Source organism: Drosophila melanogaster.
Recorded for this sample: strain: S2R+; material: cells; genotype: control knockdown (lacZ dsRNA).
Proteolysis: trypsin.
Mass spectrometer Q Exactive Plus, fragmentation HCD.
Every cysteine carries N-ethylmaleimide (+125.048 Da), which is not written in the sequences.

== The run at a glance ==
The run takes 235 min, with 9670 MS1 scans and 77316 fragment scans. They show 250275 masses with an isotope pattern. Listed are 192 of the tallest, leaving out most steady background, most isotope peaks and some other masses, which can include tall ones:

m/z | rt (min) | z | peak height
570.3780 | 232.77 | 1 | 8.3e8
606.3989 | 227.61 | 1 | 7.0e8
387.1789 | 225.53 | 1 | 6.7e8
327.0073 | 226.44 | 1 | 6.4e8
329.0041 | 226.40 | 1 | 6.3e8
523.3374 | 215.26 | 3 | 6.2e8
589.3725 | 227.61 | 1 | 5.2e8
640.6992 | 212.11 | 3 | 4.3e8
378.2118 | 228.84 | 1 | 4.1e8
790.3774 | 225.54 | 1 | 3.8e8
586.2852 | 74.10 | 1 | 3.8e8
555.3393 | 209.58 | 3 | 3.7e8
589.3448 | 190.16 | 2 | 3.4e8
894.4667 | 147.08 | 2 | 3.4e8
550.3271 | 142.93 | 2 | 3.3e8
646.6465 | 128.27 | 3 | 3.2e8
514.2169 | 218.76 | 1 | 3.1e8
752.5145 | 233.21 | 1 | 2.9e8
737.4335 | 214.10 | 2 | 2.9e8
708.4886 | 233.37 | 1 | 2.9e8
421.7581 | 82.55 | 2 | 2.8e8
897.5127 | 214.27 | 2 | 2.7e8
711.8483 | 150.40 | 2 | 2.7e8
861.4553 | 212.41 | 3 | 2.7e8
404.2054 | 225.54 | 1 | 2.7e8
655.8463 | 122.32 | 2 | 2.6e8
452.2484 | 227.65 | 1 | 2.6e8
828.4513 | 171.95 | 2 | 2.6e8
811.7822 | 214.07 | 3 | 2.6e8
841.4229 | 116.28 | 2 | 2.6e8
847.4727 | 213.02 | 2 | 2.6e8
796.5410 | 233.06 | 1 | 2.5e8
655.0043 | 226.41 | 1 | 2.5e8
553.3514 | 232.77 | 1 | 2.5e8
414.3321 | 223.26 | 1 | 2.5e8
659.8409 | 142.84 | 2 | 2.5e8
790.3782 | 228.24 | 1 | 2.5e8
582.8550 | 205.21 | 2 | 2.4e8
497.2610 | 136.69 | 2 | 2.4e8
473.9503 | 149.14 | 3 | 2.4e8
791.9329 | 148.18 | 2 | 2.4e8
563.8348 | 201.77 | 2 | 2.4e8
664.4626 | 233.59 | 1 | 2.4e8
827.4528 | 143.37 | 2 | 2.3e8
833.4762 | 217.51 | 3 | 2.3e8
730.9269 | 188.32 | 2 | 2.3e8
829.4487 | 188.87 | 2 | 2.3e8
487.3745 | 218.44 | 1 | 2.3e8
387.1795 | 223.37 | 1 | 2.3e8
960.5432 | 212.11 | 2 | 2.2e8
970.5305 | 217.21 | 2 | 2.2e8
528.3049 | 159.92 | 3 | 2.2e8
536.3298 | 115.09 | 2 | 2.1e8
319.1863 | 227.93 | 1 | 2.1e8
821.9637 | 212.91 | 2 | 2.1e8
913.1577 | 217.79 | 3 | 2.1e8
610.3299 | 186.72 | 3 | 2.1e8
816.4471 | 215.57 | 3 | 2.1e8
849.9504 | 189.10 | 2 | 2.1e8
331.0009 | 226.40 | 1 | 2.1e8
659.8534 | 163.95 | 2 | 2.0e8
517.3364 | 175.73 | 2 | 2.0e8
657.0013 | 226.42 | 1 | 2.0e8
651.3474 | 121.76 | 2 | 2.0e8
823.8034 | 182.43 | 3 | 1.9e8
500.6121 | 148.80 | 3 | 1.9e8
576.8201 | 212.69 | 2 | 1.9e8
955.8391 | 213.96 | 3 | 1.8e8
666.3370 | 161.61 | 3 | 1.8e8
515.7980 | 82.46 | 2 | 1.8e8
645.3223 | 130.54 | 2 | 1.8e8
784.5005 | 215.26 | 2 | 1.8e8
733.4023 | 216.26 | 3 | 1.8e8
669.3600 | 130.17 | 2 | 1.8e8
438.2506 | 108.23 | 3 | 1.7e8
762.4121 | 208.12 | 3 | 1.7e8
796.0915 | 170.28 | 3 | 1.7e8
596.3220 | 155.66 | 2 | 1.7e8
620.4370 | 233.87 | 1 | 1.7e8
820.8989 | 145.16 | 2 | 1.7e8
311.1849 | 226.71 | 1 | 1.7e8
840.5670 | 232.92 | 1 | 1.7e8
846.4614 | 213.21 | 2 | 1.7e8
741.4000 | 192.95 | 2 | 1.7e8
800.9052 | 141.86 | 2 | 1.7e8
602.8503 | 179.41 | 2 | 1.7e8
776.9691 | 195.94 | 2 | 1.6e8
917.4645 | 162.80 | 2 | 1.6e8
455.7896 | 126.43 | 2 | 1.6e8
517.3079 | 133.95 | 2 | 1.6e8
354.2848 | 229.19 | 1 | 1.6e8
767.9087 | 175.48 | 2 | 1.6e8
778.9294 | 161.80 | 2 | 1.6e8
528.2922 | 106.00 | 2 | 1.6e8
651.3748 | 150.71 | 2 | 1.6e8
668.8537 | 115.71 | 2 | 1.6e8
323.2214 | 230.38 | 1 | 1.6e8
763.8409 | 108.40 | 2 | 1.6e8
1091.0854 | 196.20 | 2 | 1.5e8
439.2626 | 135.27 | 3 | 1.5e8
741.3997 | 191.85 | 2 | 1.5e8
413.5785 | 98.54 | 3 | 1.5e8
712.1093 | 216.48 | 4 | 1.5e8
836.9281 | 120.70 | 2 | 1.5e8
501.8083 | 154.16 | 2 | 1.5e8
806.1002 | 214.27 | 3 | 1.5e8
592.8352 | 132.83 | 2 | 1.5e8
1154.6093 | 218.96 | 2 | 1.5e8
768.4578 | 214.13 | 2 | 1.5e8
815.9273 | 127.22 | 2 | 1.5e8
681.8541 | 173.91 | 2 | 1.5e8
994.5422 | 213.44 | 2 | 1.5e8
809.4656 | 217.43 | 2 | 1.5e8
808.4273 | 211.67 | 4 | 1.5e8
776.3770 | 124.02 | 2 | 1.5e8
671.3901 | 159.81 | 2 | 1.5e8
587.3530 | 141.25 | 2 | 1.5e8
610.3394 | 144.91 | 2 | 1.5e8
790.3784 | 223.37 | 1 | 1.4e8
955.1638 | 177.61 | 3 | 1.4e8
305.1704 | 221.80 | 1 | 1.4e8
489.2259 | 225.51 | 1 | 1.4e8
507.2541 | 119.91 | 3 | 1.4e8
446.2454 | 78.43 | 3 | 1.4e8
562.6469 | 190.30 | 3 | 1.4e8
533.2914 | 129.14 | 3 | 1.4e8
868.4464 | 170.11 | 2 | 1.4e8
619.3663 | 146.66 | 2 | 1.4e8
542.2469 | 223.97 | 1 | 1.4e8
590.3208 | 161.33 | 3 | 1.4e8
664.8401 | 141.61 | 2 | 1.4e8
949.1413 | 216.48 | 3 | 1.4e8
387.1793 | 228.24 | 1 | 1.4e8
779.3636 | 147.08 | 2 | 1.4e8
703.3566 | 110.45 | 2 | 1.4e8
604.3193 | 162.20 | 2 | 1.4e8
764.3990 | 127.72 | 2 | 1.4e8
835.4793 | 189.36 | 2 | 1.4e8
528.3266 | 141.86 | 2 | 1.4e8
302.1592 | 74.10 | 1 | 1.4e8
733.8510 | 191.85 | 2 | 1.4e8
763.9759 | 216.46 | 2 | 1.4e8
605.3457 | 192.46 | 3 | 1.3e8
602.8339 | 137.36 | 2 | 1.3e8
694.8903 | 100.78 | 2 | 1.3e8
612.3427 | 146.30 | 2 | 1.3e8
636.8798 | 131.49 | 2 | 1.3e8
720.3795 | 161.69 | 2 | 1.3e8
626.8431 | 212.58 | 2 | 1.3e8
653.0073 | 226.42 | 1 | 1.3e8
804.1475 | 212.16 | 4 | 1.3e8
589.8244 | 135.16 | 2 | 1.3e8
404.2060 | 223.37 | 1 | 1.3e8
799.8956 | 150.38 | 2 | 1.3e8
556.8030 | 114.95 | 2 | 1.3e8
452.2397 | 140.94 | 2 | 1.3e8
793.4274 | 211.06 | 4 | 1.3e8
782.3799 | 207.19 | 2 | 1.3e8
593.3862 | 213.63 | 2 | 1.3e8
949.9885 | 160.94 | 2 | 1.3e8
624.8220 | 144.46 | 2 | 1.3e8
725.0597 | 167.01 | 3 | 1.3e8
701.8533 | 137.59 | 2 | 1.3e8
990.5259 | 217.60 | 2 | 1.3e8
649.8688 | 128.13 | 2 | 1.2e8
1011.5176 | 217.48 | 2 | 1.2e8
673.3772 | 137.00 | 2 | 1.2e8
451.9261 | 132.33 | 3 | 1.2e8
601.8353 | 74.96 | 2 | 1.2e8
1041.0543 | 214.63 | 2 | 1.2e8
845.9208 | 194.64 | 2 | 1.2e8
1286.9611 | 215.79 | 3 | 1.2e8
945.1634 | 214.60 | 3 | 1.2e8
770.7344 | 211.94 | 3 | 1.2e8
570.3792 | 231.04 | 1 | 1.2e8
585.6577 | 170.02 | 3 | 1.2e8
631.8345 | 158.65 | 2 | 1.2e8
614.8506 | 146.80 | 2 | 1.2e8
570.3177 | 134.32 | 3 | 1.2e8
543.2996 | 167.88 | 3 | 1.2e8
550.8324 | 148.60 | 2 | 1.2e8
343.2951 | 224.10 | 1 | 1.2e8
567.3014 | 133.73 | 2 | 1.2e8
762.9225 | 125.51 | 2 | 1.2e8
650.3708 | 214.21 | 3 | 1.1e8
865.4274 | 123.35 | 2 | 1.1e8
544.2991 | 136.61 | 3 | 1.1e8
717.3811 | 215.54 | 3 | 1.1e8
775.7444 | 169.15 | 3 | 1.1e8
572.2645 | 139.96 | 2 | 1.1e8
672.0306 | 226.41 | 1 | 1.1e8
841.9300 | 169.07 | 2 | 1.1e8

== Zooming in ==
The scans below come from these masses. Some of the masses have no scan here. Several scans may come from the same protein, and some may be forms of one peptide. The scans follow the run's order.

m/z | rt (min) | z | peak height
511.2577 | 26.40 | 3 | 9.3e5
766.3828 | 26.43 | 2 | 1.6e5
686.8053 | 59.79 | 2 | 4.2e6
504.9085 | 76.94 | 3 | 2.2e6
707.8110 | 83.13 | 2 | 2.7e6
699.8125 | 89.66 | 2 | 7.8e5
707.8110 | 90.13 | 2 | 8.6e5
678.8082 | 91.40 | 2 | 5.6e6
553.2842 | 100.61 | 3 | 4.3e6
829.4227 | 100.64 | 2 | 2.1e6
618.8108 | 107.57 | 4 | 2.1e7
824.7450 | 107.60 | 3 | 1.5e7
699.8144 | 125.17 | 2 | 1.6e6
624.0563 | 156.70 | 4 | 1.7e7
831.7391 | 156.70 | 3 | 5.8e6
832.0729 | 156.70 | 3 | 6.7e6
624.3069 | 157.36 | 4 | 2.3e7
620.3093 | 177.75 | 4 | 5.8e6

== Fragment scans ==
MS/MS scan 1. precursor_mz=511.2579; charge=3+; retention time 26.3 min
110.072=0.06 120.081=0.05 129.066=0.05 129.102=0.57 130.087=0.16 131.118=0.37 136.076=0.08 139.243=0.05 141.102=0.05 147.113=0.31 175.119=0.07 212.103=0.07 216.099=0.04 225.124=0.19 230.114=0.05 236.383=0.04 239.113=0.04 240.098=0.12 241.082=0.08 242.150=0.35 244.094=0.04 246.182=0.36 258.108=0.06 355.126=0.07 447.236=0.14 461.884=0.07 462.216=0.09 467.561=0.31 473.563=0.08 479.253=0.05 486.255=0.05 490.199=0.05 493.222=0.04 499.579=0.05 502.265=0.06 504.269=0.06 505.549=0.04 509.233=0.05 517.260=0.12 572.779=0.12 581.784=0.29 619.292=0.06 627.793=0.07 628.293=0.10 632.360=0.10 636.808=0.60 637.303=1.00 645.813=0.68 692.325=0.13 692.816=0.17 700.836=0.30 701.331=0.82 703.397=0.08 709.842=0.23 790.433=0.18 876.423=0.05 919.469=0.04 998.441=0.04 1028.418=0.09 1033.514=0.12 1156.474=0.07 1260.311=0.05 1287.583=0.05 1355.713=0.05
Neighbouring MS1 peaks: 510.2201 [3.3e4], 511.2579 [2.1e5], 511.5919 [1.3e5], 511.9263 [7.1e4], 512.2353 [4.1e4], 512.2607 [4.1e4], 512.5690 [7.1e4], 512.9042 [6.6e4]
Peak assignments: y11-NH3++ (637.303), y12-NH3++ (701.331), y11++ (645.813), y11-H2O++ (636.808), y1-H2O (129.102), y2 (246.182), b2 (242.150), y1 (147.113), y12-H2O++ (700.836), y10++ (581.784), y12++ (709.842), b2-NH3 (225.124), y7 (790.433), y1-NH3 (130.087), y9 (1033.514), QE-H2O internal (240.098), y10-H2O++ (572.779), y9++ (517.260), y5 (632.360), y6 (703.397), y12+++ (473.563), y4 (504.269), QE internal (258.108), QE-CO internal (230.114), y4-H2O (486.255), EN internal (244.094), EN-CO internal (216.099), y8 (919.469)
Possible sequences: {"IQQENESAKEEVK": "99%"}
Protein: Kinesin heavy chain (Khc, P17210)

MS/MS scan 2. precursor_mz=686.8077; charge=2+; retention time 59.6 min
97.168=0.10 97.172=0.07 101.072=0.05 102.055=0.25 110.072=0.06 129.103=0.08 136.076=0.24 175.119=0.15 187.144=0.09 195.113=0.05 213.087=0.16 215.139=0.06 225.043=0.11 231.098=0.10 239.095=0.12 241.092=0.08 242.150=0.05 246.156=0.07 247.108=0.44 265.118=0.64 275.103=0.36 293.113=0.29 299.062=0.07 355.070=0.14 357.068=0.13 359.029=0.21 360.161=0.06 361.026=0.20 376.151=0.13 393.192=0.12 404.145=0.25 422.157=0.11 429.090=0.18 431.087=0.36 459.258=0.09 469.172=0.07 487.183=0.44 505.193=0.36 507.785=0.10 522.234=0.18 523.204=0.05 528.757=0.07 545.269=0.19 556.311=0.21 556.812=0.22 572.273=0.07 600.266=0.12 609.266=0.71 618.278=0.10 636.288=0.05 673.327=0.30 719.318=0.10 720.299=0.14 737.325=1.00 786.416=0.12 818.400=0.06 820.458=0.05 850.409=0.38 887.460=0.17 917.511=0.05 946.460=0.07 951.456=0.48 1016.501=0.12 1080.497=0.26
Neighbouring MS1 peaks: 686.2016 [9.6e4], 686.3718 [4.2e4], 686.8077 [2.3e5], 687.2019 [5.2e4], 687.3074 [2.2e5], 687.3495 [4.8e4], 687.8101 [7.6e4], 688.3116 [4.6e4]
Peak assignments: y6 (737.325), y5 (609.266), a2 (265.118), y8 (951.456), y7 (850.409), b4-H2O (505.193), b2-H2O (275.103), y6-CH4SO (673.327), b2 (293.113), y9 (1080.497), a1 (102.055), b3-H2O (404.145), imm(Y) (136.076), y5-CH4SO (545.269), y4 (522.234), y8-CH4SO (887.460), ET-H2O internal (213.087), y1 (175.119), y6-NH3 (720.299), y9-CH4SO (1016.501), y3 (393.192), y7-CH4SO (786.416), b3 (422.157), y6-H2O (719.318), ET internal (231.098), b5-H2O (618.278), TL-CO internal (187.144), y2 (246.156), y6-H2O++ (360.161), TL internal (215.139), imm(Q) (101.072), LQ internal (242.150), b4 (523.204), b5 (636.288)
Possible sequences: {"EYETLQSEM(+15.99)AR": "99%"}
Protein: Kinesin heavy chain (Khc, P17210)

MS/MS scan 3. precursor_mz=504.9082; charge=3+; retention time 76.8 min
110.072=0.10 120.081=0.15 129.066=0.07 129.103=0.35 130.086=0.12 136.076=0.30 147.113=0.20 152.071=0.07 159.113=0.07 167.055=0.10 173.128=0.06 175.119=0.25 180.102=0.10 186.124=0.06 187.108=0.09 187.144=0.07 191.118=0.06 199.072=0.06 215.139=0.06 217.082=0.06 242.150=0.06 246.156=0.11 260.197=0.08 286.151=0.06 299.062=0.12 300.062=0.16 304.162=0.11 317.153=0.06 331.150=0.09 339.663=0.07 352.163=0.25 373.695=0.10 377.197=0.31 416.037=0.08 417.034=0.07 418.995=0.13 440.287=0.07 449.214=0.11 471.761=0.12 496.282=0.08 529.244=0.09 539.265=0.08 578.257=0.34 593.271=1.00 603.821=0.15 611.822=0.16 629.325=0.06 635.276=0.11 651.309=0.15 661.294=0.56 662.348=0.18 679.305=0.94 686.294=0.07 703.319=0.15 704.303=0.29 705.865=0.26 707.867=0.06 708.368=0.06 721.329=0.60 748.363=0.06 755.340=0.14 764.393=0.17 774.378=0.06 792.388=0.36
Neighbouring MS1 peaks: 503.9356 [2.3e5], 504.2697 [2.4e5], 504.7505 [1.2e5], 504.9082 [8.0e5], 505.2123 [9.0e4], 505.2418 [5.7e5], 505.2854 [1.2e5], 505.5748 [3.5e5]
Peak assignments: y5 (593.271), b5 (679.305), y6 (721.329), b5-H2O (661.294), b6 (792.388), b4 (578.257), y3 (377.197), imm(Y) (136.076), y6-NH3 (704.303), y1 (175.119), y6-H2O++ (352.163), a6 (764.393), y6-H2O (703.319), a5 (651.309), y2 (246.156), b3 (449.214), b5-H2O++ (331.150), TL-CO internal (187.144), SE-H2O internal (199.072), b2 (286.151), TL internal (215.139), LQ internal (242.150), SE internal (217.082), b6-H2O (774.378)
Possible sequences: {"REYETLQSEMAR": "99%"}
Protein: Kinesin heavy chain (Khc, P17210)

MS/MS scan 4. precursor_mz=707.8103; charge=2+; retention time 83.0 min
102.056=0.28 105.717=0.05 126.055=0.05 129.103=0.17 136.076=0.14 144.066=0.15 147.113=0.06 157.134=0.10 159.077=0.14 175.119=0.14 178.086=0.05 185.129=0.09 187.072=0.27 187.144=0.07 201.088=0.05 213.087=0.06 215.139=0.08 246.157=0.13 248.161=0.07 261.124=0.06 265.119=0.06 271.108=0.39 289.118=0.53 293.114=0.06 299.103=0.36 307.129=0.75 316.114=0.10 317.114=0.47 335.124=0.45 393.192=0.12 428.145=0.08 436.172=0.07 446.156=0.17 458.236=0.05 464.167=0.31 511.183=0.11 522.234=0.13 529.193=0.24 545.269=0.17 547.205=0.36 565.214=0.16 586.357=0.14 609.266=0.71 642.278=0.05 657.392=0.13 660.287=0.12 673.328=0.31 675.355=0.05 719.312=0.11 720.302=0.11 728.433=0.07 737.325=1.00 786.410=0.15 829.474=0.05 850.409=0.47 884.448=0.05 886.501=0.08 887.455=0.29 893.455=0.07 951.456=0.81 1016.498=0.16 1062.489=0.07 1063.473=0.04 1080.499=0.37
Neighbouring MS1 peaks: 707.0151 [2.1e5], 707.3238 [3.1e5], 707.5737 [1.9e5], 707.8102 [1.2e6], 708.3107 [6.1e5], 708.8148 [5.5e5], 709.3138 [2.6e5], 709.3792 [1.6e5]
Against scan 2, this peptide measures about 42.01 Da heavier. Recurring here: that scan's y2, y3, y4, y5, y6, y7, y8 and y9. Moved by the same mass: scan 2's b2 to 335.124, b3 to 464.167, b4 to 565.214.
Peak assignments: y6 (737.325), y8 (951.456), a2 (307.129), y5 (609.266), y7 (850.409), b2-H2O (317.114), b2 (335.124), y9 (1080.499), b4-H2O (547.205), y6-CH4SO (673.328), b3 (464.167), y8-CH4SO (887.455), imm(E) (102.056), b3-H2O (446.156), y5-CH4SO (545.269), b4 (565.214), y9-CH4SO (1016.498), y7-CH4SO (786.410), a1 (144.066), y1 (175.119), imm(Y) (136.076), y4 (522.234), y2 (246.157), y3 (393.192), b5-H2O (660.287), y6-NH3 (720.302), y6-H2O (719.312), TL internal (215.139), TL-CO internal (187.144), y9-H2O (1062.489), a3 (436.172), YE internal (293.114), YE-CO internal (265.119), y4-CH4SO (458.236), y9-NH3 (1063.473)
Possible sequences: {"(+42.01)-EYETLQSEM(+15.99)AR": "80%", "none of these": "20%"}
Protein: Kinesin heavy chain (Khc, P17210), if the peptide is right

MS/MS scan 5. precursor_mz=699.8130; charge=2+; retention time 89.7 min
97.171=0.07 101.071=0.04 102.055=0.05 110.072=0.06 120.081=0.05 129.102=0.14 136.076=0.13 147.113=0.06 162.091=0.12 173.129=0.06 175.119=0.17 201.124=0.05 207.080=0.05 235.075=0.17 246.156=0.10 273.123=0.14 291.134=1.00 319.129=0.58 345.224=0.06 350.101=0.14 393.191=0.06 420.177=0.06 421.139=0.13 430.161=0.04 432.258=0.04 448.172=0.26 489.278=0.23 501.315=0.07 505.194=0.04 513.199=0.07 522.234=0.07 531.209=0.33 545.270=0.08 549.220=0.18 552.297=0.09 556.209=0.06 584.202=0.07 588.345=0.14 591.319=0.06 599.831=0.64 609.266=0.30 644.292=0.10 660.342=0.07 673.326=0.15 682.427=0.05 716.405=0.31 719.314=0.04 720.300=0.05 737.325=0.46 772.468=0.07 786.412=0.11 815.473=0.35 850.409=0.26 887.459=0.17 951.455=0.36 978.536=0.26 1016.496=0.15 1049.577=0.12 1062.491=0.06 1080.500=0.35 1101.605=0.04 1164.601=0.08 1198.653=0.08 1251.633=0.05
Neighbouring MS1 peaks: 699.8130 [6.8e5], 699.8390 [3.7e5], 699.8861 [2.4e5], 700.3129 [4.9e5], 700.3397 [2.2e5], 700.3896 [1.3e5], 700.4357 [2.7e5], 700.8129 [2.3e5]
Compared with scan 2, the neutral mass is about 26.01 Da heavier. Recurring here: that scan's y2, y3, y4, y5, y6, y7, y8 and y9. Moved by the same mass: scan 2's b2 to 319.129, b3 to 448.172, b4 to 549.220.
Peak assignments: a2 (291.134), b2 (319.129), y6 (737.325), y8 (951.455), y9 (1080.500), b4-H2O (531.209), y5 (609.266), y7 (850.409), b3 (448.172), b4 (549.220), y1 (175.119), y8-CH4SO (887.459), y6-CH4SO (673.326), y9-CH4SO (1016.496), imm(Y) (136.076), y7-CH4SO (786.412), y2 (246.156), b5-H2O (644.292), y5-CH4SO (545.270), y4 (522.234), y9-H2O (1062.491), y3 (393.191), a3 (420.177), y6-NH3 (720.300), imm(E) (102.055), y6-H2O (719.314), imm(Q) (101.071), b3-H2O (430.161)
Possible sequences: {"(+26.02)-EYETLQSEM(+15.99)AR": "90%"}
Protein: Kinesin heavy chain (Khc, P17210)

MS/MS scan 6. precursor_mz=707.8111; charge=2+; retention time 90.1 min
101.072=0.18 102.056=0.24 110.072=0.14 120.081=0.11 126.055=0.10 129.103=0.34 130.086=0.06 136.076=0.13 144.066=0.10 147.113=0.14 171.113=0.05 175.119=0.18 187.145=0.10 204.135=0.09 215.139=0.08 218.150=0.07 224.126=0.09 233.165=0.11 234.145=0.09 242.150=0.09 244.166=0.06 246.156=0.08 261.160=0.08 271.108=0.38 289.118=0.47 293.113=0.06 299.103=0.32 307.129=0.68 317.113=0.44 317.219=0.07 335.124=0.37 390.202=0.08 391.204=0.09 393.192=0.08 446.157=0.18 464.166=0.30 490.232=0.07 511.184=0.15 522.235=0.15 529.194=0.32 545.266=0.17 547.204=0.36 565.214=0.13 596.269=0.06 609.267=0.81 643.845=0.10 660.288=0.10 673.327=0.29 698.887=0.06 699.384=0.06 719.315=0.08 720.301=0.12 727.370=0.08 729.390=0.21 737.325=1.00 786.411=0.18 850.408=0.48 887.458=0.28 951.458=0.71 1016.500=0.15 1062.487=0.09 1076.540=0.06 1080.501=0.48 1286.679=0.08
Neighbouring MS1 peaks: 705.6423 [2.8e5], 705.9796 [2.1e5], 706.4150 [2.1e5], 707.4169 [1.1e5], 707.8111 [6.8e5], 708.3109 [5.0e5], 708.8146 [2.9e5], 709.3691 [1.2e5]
Compared with scan 2, this peptide measures about 42.01 Da heavier. Shared peaks include scan 2's y2, y3, y4, y5, y6, y7, y8 and y9. Shifted by that mass: that scan's b2 to 335.124, b3 to 464.166, b4 to 565.214.
Peak assignments: y6 (737.325), y5 (609.267), y8 (951.458), a2 (307.129), y9 (1080.501), y7 (850.408), b2-H2O (317.113), b2 (335.124), b4-H2O (547.204), b3 (464.166), y6-CH4SO (673.327), y8-CH4SO (887.458), imm(E) (102.056), b3-H2O (446.157), imm(Q) (101.072), y1 (175.119), y7-CH4SO (786.411), y5-CH4SO (545.266), y4 (522.235), y9-CH4SO (1016.500), imm(Y) (136.076), b4 (565.214), y6-NH3 (720.301), b5-H2O (660.288), TL-CO internal (187.145), a1 (144.066), y9-H2O (1062.487), LQ internal (242.150), y3 (393.192), y6-H2O (719.315), TL internal (215.139), y2 (246.156), YE internal (293.113)
Possible sequences: {"(+42.01)-EYETLQSEM(+15.99)AR": "80%", "none of these": "20%"}
Protein: Kinesin heavy chain (Khc, P17210), if the peptide is right

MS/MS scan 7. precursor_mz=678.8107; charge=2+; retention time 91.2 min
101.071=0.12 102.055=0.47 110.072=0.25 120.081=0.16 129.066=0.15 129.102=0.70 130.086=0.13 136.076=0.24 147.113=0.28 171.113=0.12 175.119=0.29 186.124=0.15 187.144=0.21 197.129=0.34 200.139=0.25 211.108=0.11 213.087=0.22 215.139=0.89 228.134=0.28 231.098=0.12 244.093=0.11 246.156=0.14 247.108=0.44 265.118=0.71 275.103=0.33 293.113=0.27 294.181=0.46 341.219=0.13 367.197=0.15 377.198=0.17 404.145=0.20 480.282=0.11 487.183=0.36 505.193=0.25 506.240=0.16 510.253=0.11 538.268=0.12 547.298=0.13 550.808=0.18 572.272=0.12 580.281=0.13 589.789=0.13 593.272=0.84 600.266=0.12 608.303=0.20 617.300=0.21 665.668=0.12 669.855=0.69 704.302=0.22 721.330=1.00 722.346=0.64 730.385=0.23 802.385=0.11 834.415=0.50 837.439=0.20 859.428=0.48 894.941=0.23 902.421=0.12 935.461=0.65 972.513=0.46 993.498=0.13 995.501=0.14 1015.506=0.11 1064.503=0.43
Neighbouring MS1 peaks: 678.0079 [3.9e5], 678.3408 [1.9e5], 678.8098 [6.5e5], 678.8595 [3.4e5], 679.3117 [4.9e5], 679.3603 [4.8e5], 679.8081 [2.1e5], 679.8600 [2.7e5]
Compared with scan 2, this peptide measures about 15.99 Da lighter. Shared peaks include scan 2's b2, y1 and y2. Moved by the same mass: that scan's y3 to 377.198, y4 to 506.240, y5 to 593.272, y6 to 721.330, y7 to 834.415.
Peak assignments: y6 (721.330), y5 (593.272), a2 (265.118), y8 (935.461), y7 (834.415), a1 (102.055), y9 (1064.503), b2-H2O (275.103), y1 (175.119), b2 (293.113), b4-H2O (505.193), imm(Y) (136.076), y6-NH3 (704.302), b3-H2O (404.145), y3 (377.198), y4 (506.240), y2 (246.156), imm(Q) (101.071)
Possible sequences: {"EYETLQSEMAR": "99%"}
Protein: Kinesin heavy chain (Khc, P17210)

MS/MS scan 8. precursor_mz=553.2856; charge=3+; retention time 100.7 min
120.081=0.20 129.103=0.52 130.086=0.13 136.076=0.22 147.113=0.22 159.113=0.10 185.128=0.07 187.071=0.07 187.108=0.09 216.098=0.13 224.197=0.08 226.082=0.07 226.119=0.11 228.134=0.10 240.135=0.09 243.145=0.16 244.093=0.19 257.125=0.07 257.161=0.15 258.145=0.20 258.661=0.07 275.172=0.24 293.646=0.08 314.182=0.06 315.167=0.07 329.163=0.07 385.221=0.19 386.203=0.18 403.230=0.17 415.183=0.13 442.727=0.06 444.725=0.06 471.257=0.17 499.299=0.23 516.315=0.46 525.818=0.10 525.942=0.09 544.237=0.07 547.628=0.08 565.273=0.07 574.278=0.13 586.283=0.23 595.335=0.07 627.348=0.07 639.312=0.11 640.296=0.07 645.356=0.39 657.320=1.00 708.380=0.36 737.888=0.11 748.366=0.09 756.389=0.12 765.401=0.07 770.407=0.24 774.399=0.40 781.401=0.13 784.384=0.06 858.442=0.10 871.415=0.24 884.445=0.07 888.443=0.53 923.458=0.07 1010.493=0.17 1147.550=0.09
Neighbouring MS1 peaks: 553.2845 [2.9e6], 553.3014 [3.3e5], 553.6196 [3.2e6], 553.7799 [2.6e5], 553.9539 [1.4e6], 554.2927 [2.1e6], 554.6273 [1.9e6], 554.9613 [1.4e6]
Peak assignments: b6 (657.320), y7 (888.443), y1-H2O (129.103), y4 (516.315), y6 (774.399), y5 (645.356), y7-NH3 (871.415), b7 (770.407), y2 (275.172), b5 (586.283), y1 (147.113), y2-NH3 (258.145), y3-H2O (385.221), NE internal (244.093), y3-NH3 (386.203), y3 (403.230), b4 (471.257), b2 (243.145), y2-H2O (257.161), DIDA internal (415.183), NE-CO internal (216.098), y1-NH3 (130.086), y6-H2O (756.389), b2-NH3 (226.119), b6-H2O (639.312), LN internal (228.134), b5++ (293.646), AL internal (185.128), QQ internal (257.125), b6-NH3 (640.296), b8 (884.445), y4++ (258.661), b6++ (329.163), y5-H2O (627.348), DA internal (187.071), NE-H2O internal (226.082), b8++ (442.727), y7++ (444.725)
Possible sequences: {"NKDIDALNEELQQK": "99%"}
Protein: Kinesin heavy chain (Khc, P17210)

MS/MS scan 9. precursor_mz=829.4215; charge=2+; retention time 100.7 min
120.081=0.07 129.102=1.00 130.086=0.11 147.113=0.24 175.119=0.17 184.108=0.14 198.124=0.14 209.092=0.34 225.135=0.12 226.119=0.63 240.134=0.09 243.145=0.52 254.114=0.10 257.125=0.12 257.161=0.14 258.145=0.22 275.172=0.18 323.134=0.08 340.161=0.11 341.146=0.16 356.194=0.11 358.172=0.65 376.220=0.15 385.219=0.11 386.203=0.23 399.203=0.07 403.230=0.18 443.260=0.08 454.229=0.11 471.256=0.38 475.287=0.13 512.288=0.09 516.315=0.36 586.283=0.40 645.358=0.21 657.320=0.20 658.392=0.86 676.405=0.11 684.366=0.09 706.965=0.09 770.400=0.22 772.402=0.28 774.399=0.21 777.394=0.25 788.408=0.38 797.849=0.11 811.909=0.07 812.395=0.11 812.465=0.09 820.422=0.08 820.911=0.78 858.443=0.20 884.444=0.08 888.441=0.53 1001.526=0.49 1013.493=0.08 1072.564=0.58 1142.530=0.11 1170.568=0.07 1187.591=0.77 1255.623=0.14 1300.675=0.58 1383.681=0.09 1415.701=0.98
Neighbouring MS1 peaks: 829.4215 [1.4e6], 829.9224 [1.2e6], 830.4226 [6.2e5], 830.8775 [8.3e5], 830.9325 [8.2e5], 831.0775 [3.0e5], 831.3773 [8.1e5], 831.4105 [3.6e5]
The same neutral mass as scan 8, at another charge and at about the same time. Recurring here: that scan's b8, y1, y2, y3, y4, y5, y6 and y7.
Peak assignments: y1-H2O (129.102), y12 (1415.701), parent-NH3++ (820.911), y10 (1187.591), b3 (358.172), b2-NH3 (226.119), y11 (1300.675), y9 (1072.564), y7 (888.441), b2 (243.145), y8 (1001.526), b5 (586.283), b4 (471.256), y4 (516.315), y13++ (772.402), y1 (147.113), y3-NH3 (386.203), y2-NH3 (258.145), b7 (770.400), y5 (645.358), y6 (774.399), b6 (657.320), y2 (275.172), y3 (403.230), b3-NH3 (341.146), y2-H2O (257.161), b11 (1255.623), b2-H2O (225.135), QQ internal (257.125), b4-NH3 (454.229), y3-H2O (385.219), y1-NH3 (130.086), b3-H2O (340.161), b10 (1142.530), b12 (1383.681), a4 (443.260), parent-H2O++ (820.422), b9 (1013.493), b8 (884.444), y10-NH3 (1170.568)
Possible sequences: {"NKDIDALNEELQQK": "99%"}
Protein: Kinesin heavy chain (Khc, P17210)

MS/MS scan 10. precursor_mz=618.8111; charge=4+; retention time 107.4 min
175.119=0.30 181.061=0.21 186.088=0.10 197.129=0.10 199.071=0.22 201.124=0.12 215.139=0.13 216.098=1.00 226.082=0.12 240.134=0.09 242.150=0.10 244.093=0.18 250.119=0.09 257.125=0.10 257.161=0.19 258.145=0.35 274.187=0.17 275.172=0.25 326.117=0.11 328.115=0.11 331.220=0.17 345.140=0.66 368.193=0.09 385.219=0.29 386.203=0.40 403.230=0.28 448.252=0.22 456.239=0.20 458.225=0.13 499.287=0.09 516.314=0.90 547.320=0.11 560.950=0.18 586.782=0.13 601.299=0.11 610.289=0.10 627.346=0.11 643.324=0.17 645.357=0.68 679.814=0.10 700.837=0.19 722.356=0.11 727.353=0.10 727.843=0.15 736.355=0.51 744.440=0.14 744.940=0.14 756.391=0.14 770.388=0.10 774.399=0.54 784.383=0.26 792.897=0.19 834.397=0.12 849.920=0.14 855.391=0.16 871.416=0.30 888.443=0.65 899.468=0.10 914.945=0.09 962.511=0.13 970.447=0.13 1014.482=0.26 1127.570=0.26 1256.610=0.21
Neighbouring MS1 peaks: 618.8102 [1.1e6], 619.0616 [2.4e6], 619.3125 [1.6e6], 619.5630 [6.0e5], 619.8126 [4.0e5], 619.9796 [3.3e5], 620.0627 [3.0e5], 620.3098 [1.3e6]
Relative to scan 8, this peptide measures about 814.38 Da heavier. Shared peaks include that scan's y2, y3, y4, y5, y6 and y7. Shifted by that mass, divided by the ion's charge: that scan's b5++ to 700.837 (b12++ here), b6++ to 736.355 (b13++ here), b8++ to 849.920 (b15++ here).
Peak assignments: b2 (216.098), y4 (516.314), y5 (645.357), b3 (345.140), y7 (888.443), y6 (774.399), b13++ (736.355), y3-NH3 (386.203), y2-NH3 (258.145), y7-NH3 (871.416), y3-H2O (385.219), y3 (403.230), b14-NH3++ (784.383), y2 (275.172), b2-NH3 (199.071), b12++ (700.837), y2-H2O (257.161), b14++ (792.897), NE internal (244.093), b11++ (643.324), b13-NH3++ (727.843), y6-H2O (756.391), b15++ (849.920), b10++ (586.782), b17-NH3++ (970.447), b4 (458.225), NE-H2O internal (226.082), y5-H2O (627.346), b3-NH3 (328.115), b13-H2O++ (727.353), QQ internal (257.125), LQ internal (242.150), y4-NH3 (499.287)
Possible sequences: {"SQEIDNKNKDIDALNEELQQK": "99%"}
Protein: Kinesin heavy chain (Khc, P17210)

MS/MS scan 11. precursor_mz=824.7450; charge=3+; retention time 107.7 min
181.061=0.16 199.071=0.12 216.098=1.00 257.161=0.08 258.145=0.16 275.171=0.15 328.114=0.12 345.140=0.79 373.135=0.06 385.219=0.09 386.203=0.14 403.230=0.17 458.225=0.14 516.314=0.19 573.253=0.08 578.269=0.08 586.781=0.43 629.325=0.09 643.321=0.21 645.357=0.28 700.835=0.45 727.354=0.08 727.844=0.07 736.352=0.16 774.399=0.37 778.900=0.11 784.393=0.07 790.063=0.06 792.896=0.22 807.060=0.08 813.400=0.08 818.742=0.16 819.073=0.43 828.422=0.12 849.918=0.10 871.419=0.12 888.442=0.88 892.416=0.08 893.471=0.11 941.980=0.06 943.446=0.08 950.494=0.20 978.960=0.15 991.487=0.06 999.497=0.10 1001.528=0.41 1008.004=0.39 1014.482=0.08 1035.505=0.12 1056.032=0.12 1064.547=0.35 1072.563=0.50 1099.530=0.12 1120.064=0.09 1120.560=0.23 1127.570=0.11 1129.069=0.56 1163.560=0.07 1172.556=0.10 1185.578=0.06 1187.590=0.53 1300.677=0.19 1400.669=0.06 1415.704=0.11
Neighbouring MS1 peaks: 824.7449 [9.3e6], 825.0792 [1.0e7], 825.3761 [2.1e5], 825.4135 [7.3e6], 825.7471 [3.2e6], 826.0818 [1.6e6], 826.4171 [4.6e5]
The same neutral mass as scan 10, at another charge and at about the same time. Recurring here: scan 10's b14++, b15++, y2, y3, y4, y5, y6 and y7.
Peak assignments: b2 (216.098), y7 (888.442), b3 (345.140), y19++ (1129.069), y10 (1187.590), y9 (1072.563), b12++ (700.835), b10++ (586.781), parent-NH3+++ (819.073), y8 (1001.528), y17++ (1008.004), y6 (774.399), y18++ (1064.547), y5 (645.357), y19-NH3++ (1120.560), b14++ (792.896), b11++ (643.321), y16++ (950.494), y11 (1300.677), y4 (516.314), y3 (403.230), y2-NH3 (258.145), b13++ (736.352), parent-H2O+++ (818.742), b17++ (978.960), y2 (275.171), y3-NH3 (386.203), b4 (458.225), y7-NH3 (871.419), b19++ (1099.530), y18-NH3++ (1056.032), b18++ (1035.505), b3-NH3 (328.114), b2-NH3 (199.071), y15++ (893.471), y12 (1415.704), y17-NH3++ (999.497), b10 (1172.556), b15++ (849.918), y3-H2O (385.219), y19-H2O++ (1120.064), y2-H2O (257.161), b10-NH3++ (578.269), b13-H2O++ (727.354), b5 (573.253), b13-NH3++ (727.844), b20++ (1163.560), NEE internal (373.135), b12 (1400.669), y16-NH3++ (941.980)
Possible sequences: {"SQEIDNKNKDIDALNEELQQK": "99%"}
Protein: Kinesin heavy chain (Khc, P17210)

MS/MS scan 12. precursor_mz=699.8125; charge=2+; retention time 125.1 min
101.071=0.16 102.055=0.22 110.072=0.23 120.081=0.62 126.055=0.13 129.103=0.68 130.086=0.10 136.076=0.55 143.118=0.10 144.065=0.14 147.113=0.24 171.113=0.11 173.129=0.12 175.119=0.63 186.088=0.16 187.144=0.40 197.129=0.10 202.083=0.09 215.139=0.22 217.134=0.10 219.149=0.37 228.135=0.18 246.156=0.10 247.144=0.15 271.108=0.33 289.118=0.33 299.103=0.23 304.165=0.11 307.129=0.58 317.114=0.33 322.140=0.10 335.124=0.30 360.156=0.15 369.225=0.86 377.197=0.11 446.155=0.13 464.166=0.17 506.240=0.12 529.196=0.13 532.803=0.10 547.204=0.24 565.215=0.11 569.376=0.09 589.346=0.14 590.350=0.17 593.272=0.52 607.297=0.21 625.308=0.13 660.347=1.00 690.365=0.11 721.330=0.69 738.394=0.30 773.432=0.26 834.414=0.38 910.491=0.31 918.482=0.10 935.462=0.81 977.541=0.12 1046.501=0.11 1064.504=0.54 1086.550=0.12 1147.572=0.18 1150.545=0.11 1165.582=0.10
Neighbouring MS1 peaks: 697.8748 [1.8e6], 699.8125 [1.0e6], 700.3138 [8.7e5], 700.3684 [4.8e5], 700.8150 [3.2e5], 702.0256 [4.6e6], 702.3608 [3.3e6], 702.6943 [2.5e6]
Relative to scan 7, the neutral mass is about 42.00 Da heavier. Recurring here: that scan's y2, y3, y4, y5, y6, y7, y8 and y9. Moved by the same mass: that scan's b2 to 335.124.
Peak assignments: y8 (935.462), y6 (721.330), y1 (175.119), a2 (307.129), imm(Y) (136.076), y9 (1064.504), y5 (593.272), y7 (834.414), b2-H2O (317.114), b2 (335.124), b4-H2O (547.204), imm(E) (102.055), b3 (464.166), imm(Q) (101.071), a1 (144.065), b3-H2O (446.155), y4 (506.240), y3 (377.197), b4 (565.215), y9-H2O (1046.501), y2 (246.156)
Possible sequences: {"(+42.01)-EYETLQSEMAR": "60%", "none of these": "40%"}
Protein: Kinesin heavy chain (Khc, P17210), if the peptide is right

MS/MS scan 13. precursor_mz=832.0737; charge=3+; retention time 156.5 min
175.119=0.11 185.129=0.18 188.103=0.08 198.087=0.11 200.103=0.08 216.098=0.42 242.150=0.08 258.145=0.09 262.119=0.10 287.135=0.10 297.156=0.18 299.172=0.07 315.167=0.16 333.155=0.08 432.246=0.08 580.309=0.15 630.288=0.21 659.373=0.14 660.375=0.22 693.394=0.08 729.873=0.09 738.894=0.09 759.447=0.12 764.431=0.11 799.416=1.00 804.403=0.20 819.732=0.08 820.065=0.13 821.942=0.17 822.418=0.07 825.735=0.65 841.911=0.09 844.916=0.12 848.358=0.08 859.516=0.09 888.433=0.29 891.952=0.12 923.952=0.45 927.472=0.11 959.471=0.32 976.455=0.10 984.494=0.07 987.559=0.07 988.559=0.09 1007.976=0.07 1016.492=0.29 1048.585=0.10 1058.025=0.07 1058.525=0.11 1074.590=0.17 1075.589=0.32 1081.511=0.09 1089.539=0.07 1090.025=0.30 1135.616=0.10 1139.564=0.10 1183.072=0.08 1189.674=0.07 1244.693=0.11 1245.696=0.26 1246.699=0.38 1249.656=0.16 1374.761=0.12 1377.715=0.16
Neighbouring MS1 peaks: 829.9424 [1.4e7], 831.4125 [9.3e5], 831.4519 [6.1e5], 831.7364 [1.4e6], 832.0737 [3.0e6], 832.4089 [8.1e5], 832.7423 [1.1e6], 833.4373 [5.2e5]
Peak assignments: parent-H2O+++ (825.735), y16++ (923.952), b2 (216.098), y17++ (959.471), y19++ (1090.025), y15++ (888.433), y18++ (1016.492), b6-NH3 (630.288), b3-H2O (297.156), b3 (315.167), y14++ (844.916), y16-CH4SO++ (891.952), b2-H2O (198.087), y19-CH4SO++ iso1 (1058.525), y17-CH4SO++ (927.472), FN internal (262.119), y20++ (1139.564), y8 (976.455), y19-NH3++ (1081.511), y2-NH3 (258.145), y12++ (729.873), LQ internal (242.150), y7 (848.358), y21++ (1183.072), a2 (188.103), FNA internal (333.155), y19-CH4SO++ (1058.025), y9 (1089.539), y18-CH4SO++ (984.494), y18-NH3++ (1007.976)
Possible sequences: {"QSVFNAASTELQQLKDM(+15.99)SSHQK selected as M+1": "98%"}
Protein: Kinesin heavy chain (Khc, P17210)

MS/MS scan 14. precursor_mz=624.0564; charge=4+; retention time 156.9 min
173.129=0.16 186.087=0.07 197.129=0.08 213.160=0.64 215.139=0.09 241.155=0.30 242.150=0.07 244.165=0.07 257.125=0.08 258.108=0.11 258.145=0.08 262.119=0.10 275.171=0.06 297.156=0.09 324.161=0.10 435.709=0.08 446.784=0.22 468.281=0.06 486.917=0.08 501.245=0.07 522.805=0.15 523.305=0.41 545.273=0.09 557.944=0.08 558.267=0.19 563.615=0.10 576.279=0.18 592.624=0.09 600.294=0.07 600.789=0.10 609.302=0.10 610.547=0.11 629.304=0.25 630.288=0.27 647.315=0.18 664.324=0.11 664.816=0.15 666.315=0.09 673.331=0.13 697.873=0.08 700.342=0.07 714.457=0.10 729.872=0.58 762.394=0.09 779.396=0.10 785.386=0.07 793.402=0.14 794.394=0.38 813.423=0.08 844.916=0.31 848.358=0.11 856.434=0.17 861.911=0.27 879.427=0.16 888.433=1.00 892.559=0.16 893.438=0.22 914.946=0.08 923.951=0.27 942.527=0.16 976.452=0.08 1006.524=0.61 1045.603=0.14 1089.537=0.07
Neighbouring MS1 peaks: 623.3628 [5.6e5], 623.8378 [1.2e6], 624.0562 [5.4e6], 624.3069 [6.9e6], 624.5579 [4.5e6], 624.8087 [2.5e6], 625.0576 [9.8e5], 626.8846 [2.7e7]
Peak assignments: y15++ (888.433), y12++ (729.872), y13++ (794.394), y14++ (844.916), b6-NH3 (630.288), y16++ (923.951), b6-H2O (629.304), b5-H2O (558.267), b5 (576.279), b6 (647.315), y15-CH4SO++ (856.434), y15-H2O++ (879.427), y11-NH3++ (664.816), y11++ (673.331), y7 (848.358), y11-H2O++ (664.324), y14+++ (563.615), y10-NH3++ (600.789), y10++ (609.302), FN internal (262.119), y15+++ (592.624), y13-CH4SO++ (762.394), y9++ (545.273), b3-H2O (297.156), y12+++ (486.917), QQ internal (257.125), y12-CH4SO++ (697.873), y8 (976.452), y2-NH3 (258.145), y16-H2O++ (914.946), NA internal (186.087), y10-H2O++ (600.294), b7-H2O (700.342), LQ internal (242.150), y13-H2O++ (785.386), y9 (1089.537), y2 (275.171)
Possible sequences: {"QSVFNAASTELQQLKDM(+15.99)SSHQK": "99%"}
Protein: Kinesin heavy chain (Khc, P17210)

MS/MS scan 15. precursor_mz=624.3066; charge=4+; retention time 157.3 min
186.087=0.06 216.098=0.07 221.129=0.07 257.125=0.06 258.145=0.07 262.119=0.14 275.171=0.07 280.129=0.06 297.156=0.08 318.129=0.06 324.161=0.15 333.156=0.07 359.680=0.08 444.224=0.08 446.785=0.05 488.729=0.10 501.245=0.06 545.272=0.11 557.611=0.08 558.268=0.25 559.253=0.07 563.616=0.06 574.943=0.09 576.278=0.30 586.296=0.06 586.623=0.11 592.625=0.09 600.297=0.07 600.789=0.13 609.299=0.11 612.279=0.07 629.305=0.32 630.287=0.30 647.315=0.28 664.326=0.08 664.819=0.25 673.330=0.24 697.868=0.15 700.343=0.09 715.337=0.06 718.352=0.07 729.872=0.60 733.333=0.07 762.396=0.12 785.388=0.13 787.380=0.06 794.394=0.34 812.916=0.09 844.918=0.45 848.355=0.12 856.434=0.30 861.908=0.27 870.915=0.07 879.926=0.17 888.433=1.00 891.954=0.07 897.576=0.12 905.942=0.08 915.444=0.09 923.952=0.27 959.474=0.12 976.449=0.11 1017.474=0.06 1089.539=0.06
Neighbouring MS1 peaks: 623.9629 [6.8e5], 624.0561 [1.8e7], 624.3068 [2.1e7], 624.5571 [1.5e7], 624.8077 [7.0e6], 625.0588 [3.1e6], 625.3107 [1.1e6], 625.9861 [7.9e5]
Peak assignments: y15++ (888.433), y12++ (729.872), y14++ (844.918), y13++ (794.394), b6-H2O (629.305), b5 (576.278), y15-CH4SO++ (856.434), b6-NH3 (630.287), b6 (647.315), y16++ (923.952), y11-NH3++ (664.819), b5-H2O (558.268), y11++ (673.330), y15-NH3++ (879.926), y12-CH4SO++ (697.868), FN internal (262.119), y10-NH3++ (600.789), y13-H2O++ (785.388), y13-CH4SO++ (762.396), y17++ (959.474), y7 (848.355), y10++ (609.299), y8 (976.449), y9++ (545.272), y8++ (488.729), y14-CH4SO++ (812.916), y16-NH3++ (915.444), y15+++ (592.625), b7-H2O (700.343), y11-H2O++ (664.326), b4-H2O (444.224), b3-H2O (297.156), b7 (718.352), FNA internal (333.156), y10-H2O++ (600.297), y6 (733.333), y16-CH4SO++ (891.954), y2 (275.171), y2-NH3 (258.145), b2 (216.098), b5-NH3 (559.253), y14+++ (563.616), y5 (586.296), QQ internal (257.125), y9 (1089.539), b8-H2O (787.380), STE internal (318.129), NA internal (186.087)
Possible sequences: {"QSVFNAASTELQQLKDM(+15.99)SSHQK selected as M+1": "99%"}
Protein: Kinesin heavy chain (Khc, P17210)

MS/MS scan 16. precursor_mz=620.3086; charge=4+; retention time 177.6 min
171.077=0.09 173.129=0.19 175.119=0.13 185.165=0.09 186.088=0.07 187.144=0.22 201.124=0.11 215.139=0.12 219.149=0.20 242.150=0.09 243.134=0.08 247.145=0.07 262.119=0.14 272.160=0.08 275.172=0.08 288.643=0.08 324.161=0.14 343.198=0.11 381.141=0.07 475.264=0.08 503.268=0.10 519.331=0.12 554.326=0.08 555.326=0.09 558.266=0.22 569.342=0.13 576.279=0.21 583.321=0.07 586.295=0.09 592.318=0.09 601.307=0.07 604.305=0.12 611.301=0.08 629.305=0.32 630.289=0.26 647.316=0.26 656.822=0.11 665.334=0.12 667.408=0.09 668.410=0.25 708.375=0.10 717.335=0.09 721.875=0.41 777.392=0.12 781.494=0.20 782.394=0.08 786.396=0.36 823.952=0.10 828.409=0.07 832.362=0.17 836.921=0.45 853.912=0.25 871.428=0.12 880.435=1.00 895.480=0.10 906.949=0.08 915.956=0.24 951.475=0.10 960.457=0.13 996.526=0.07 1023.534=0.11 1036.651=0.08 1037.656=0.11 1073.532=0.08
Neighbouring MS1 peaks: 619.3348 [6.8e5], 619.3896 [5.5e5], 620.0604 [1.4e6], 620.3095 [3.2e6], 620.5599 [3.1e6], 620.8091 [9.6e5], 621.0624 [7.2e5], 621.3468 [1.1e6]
Peak assignments: y15++ (880.435), y14++ (836.921), y12++ (721.875), y13++ (786.396), b6-H2O (629.305), b6 (647.316), b6-NH3 (630.289), y16++ (915.956), b5-H2O (558.266), b5 (576.279), VF-CO internal (219.149), y7 (832.362), FN internal (262.119), y8 (960.457), y13-H2O++ (777.392), EL-CO internal (215.139), y11++ (665.334), y15-H2O++ (871.428), y11-NH3++ (656.822), y17++ (951.475), y5 (586.295), LQ internal (242.150), y6 (717.335), y2 (275.172), y16-H2O++ (906.949), EL internal (243.134), VF internal (247.145), NA internal (186.088), y14-NH3++ (828.409), y10++ (601.307)
Possible sequences: {"QSVFNAASTELQQLKDMSSHQK selected as M+1": "99%"}
Protein: Kinesin heavy chain (Khc, P17210)

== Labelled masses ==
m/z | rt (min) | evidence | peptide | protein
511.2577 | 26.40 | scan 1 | IQQENESAKEEVK | Khc
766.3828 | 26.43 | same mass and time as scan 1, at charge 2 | IQQENESAKEEVK | Khc
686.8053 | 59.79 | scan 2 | EYETLQSEM(+15.99)AR | Khc
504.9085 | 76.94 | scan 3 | REYETLQSEMAR | Khc
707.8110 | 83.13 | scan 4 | (+42.01)-EYETLQSEM(+15.99)AR (uncertain) | Khc, if the peptide is right
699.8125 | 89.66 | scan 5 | (+26.02)-EYETLQSEM(+15.99)AR | Khc
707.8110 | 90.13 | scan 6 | (+42.01)-EYETLQSEM(+15.99)AR (uncertain) | Khc, if the peptide is right
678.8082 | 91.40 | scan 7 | EYETLQSEMAR | Khc
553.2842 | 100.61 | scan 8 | NKDIDALNEELQQK | Khc
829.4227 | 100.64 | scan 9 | NKDIDALNEELQQK | Khc
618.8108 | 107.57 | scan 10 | SQEIDNKNKDIDALNEELQQK | Khc
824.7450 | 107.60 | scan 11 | SQEIDNKNKDIDALNEELQQK | Khc
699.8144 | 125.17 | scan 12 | (+42.01)-EYETLQSEMAR (uncertain) | Khc, if the peptide is right
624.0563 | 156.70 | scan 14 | QSVFNAASTELQQLKDM(+15.99)SSHQK | Khc
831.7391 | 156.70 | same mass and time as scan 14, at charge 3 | QSVFNAASTELQQLKDM(+15.99)SSHQK | Khc
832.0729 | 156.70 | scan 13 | QSVFNAASTELQQLKDM(+15.99)SSHQK selected as M+1 | Khc
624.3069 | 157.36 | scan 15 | QSVFNAASTELQQLKDM(+15.99)SSHQK selected as M+1 | Khc
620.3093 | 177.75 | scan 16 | QSVFNAASTELQQLKDMSSHQK selected as M+1 | Khc

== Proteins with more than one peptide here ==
- Scans 1, 2, 3, 5, 7, 8, 9, 10, 11, 13, 14, 15 and 16: 6 peptides of Kinesin heavy chain (Khc, P17210). These scans cover residues 481-505 and 522-564 of its 975 residues. Scans 4, 6 and 12 may belong here too.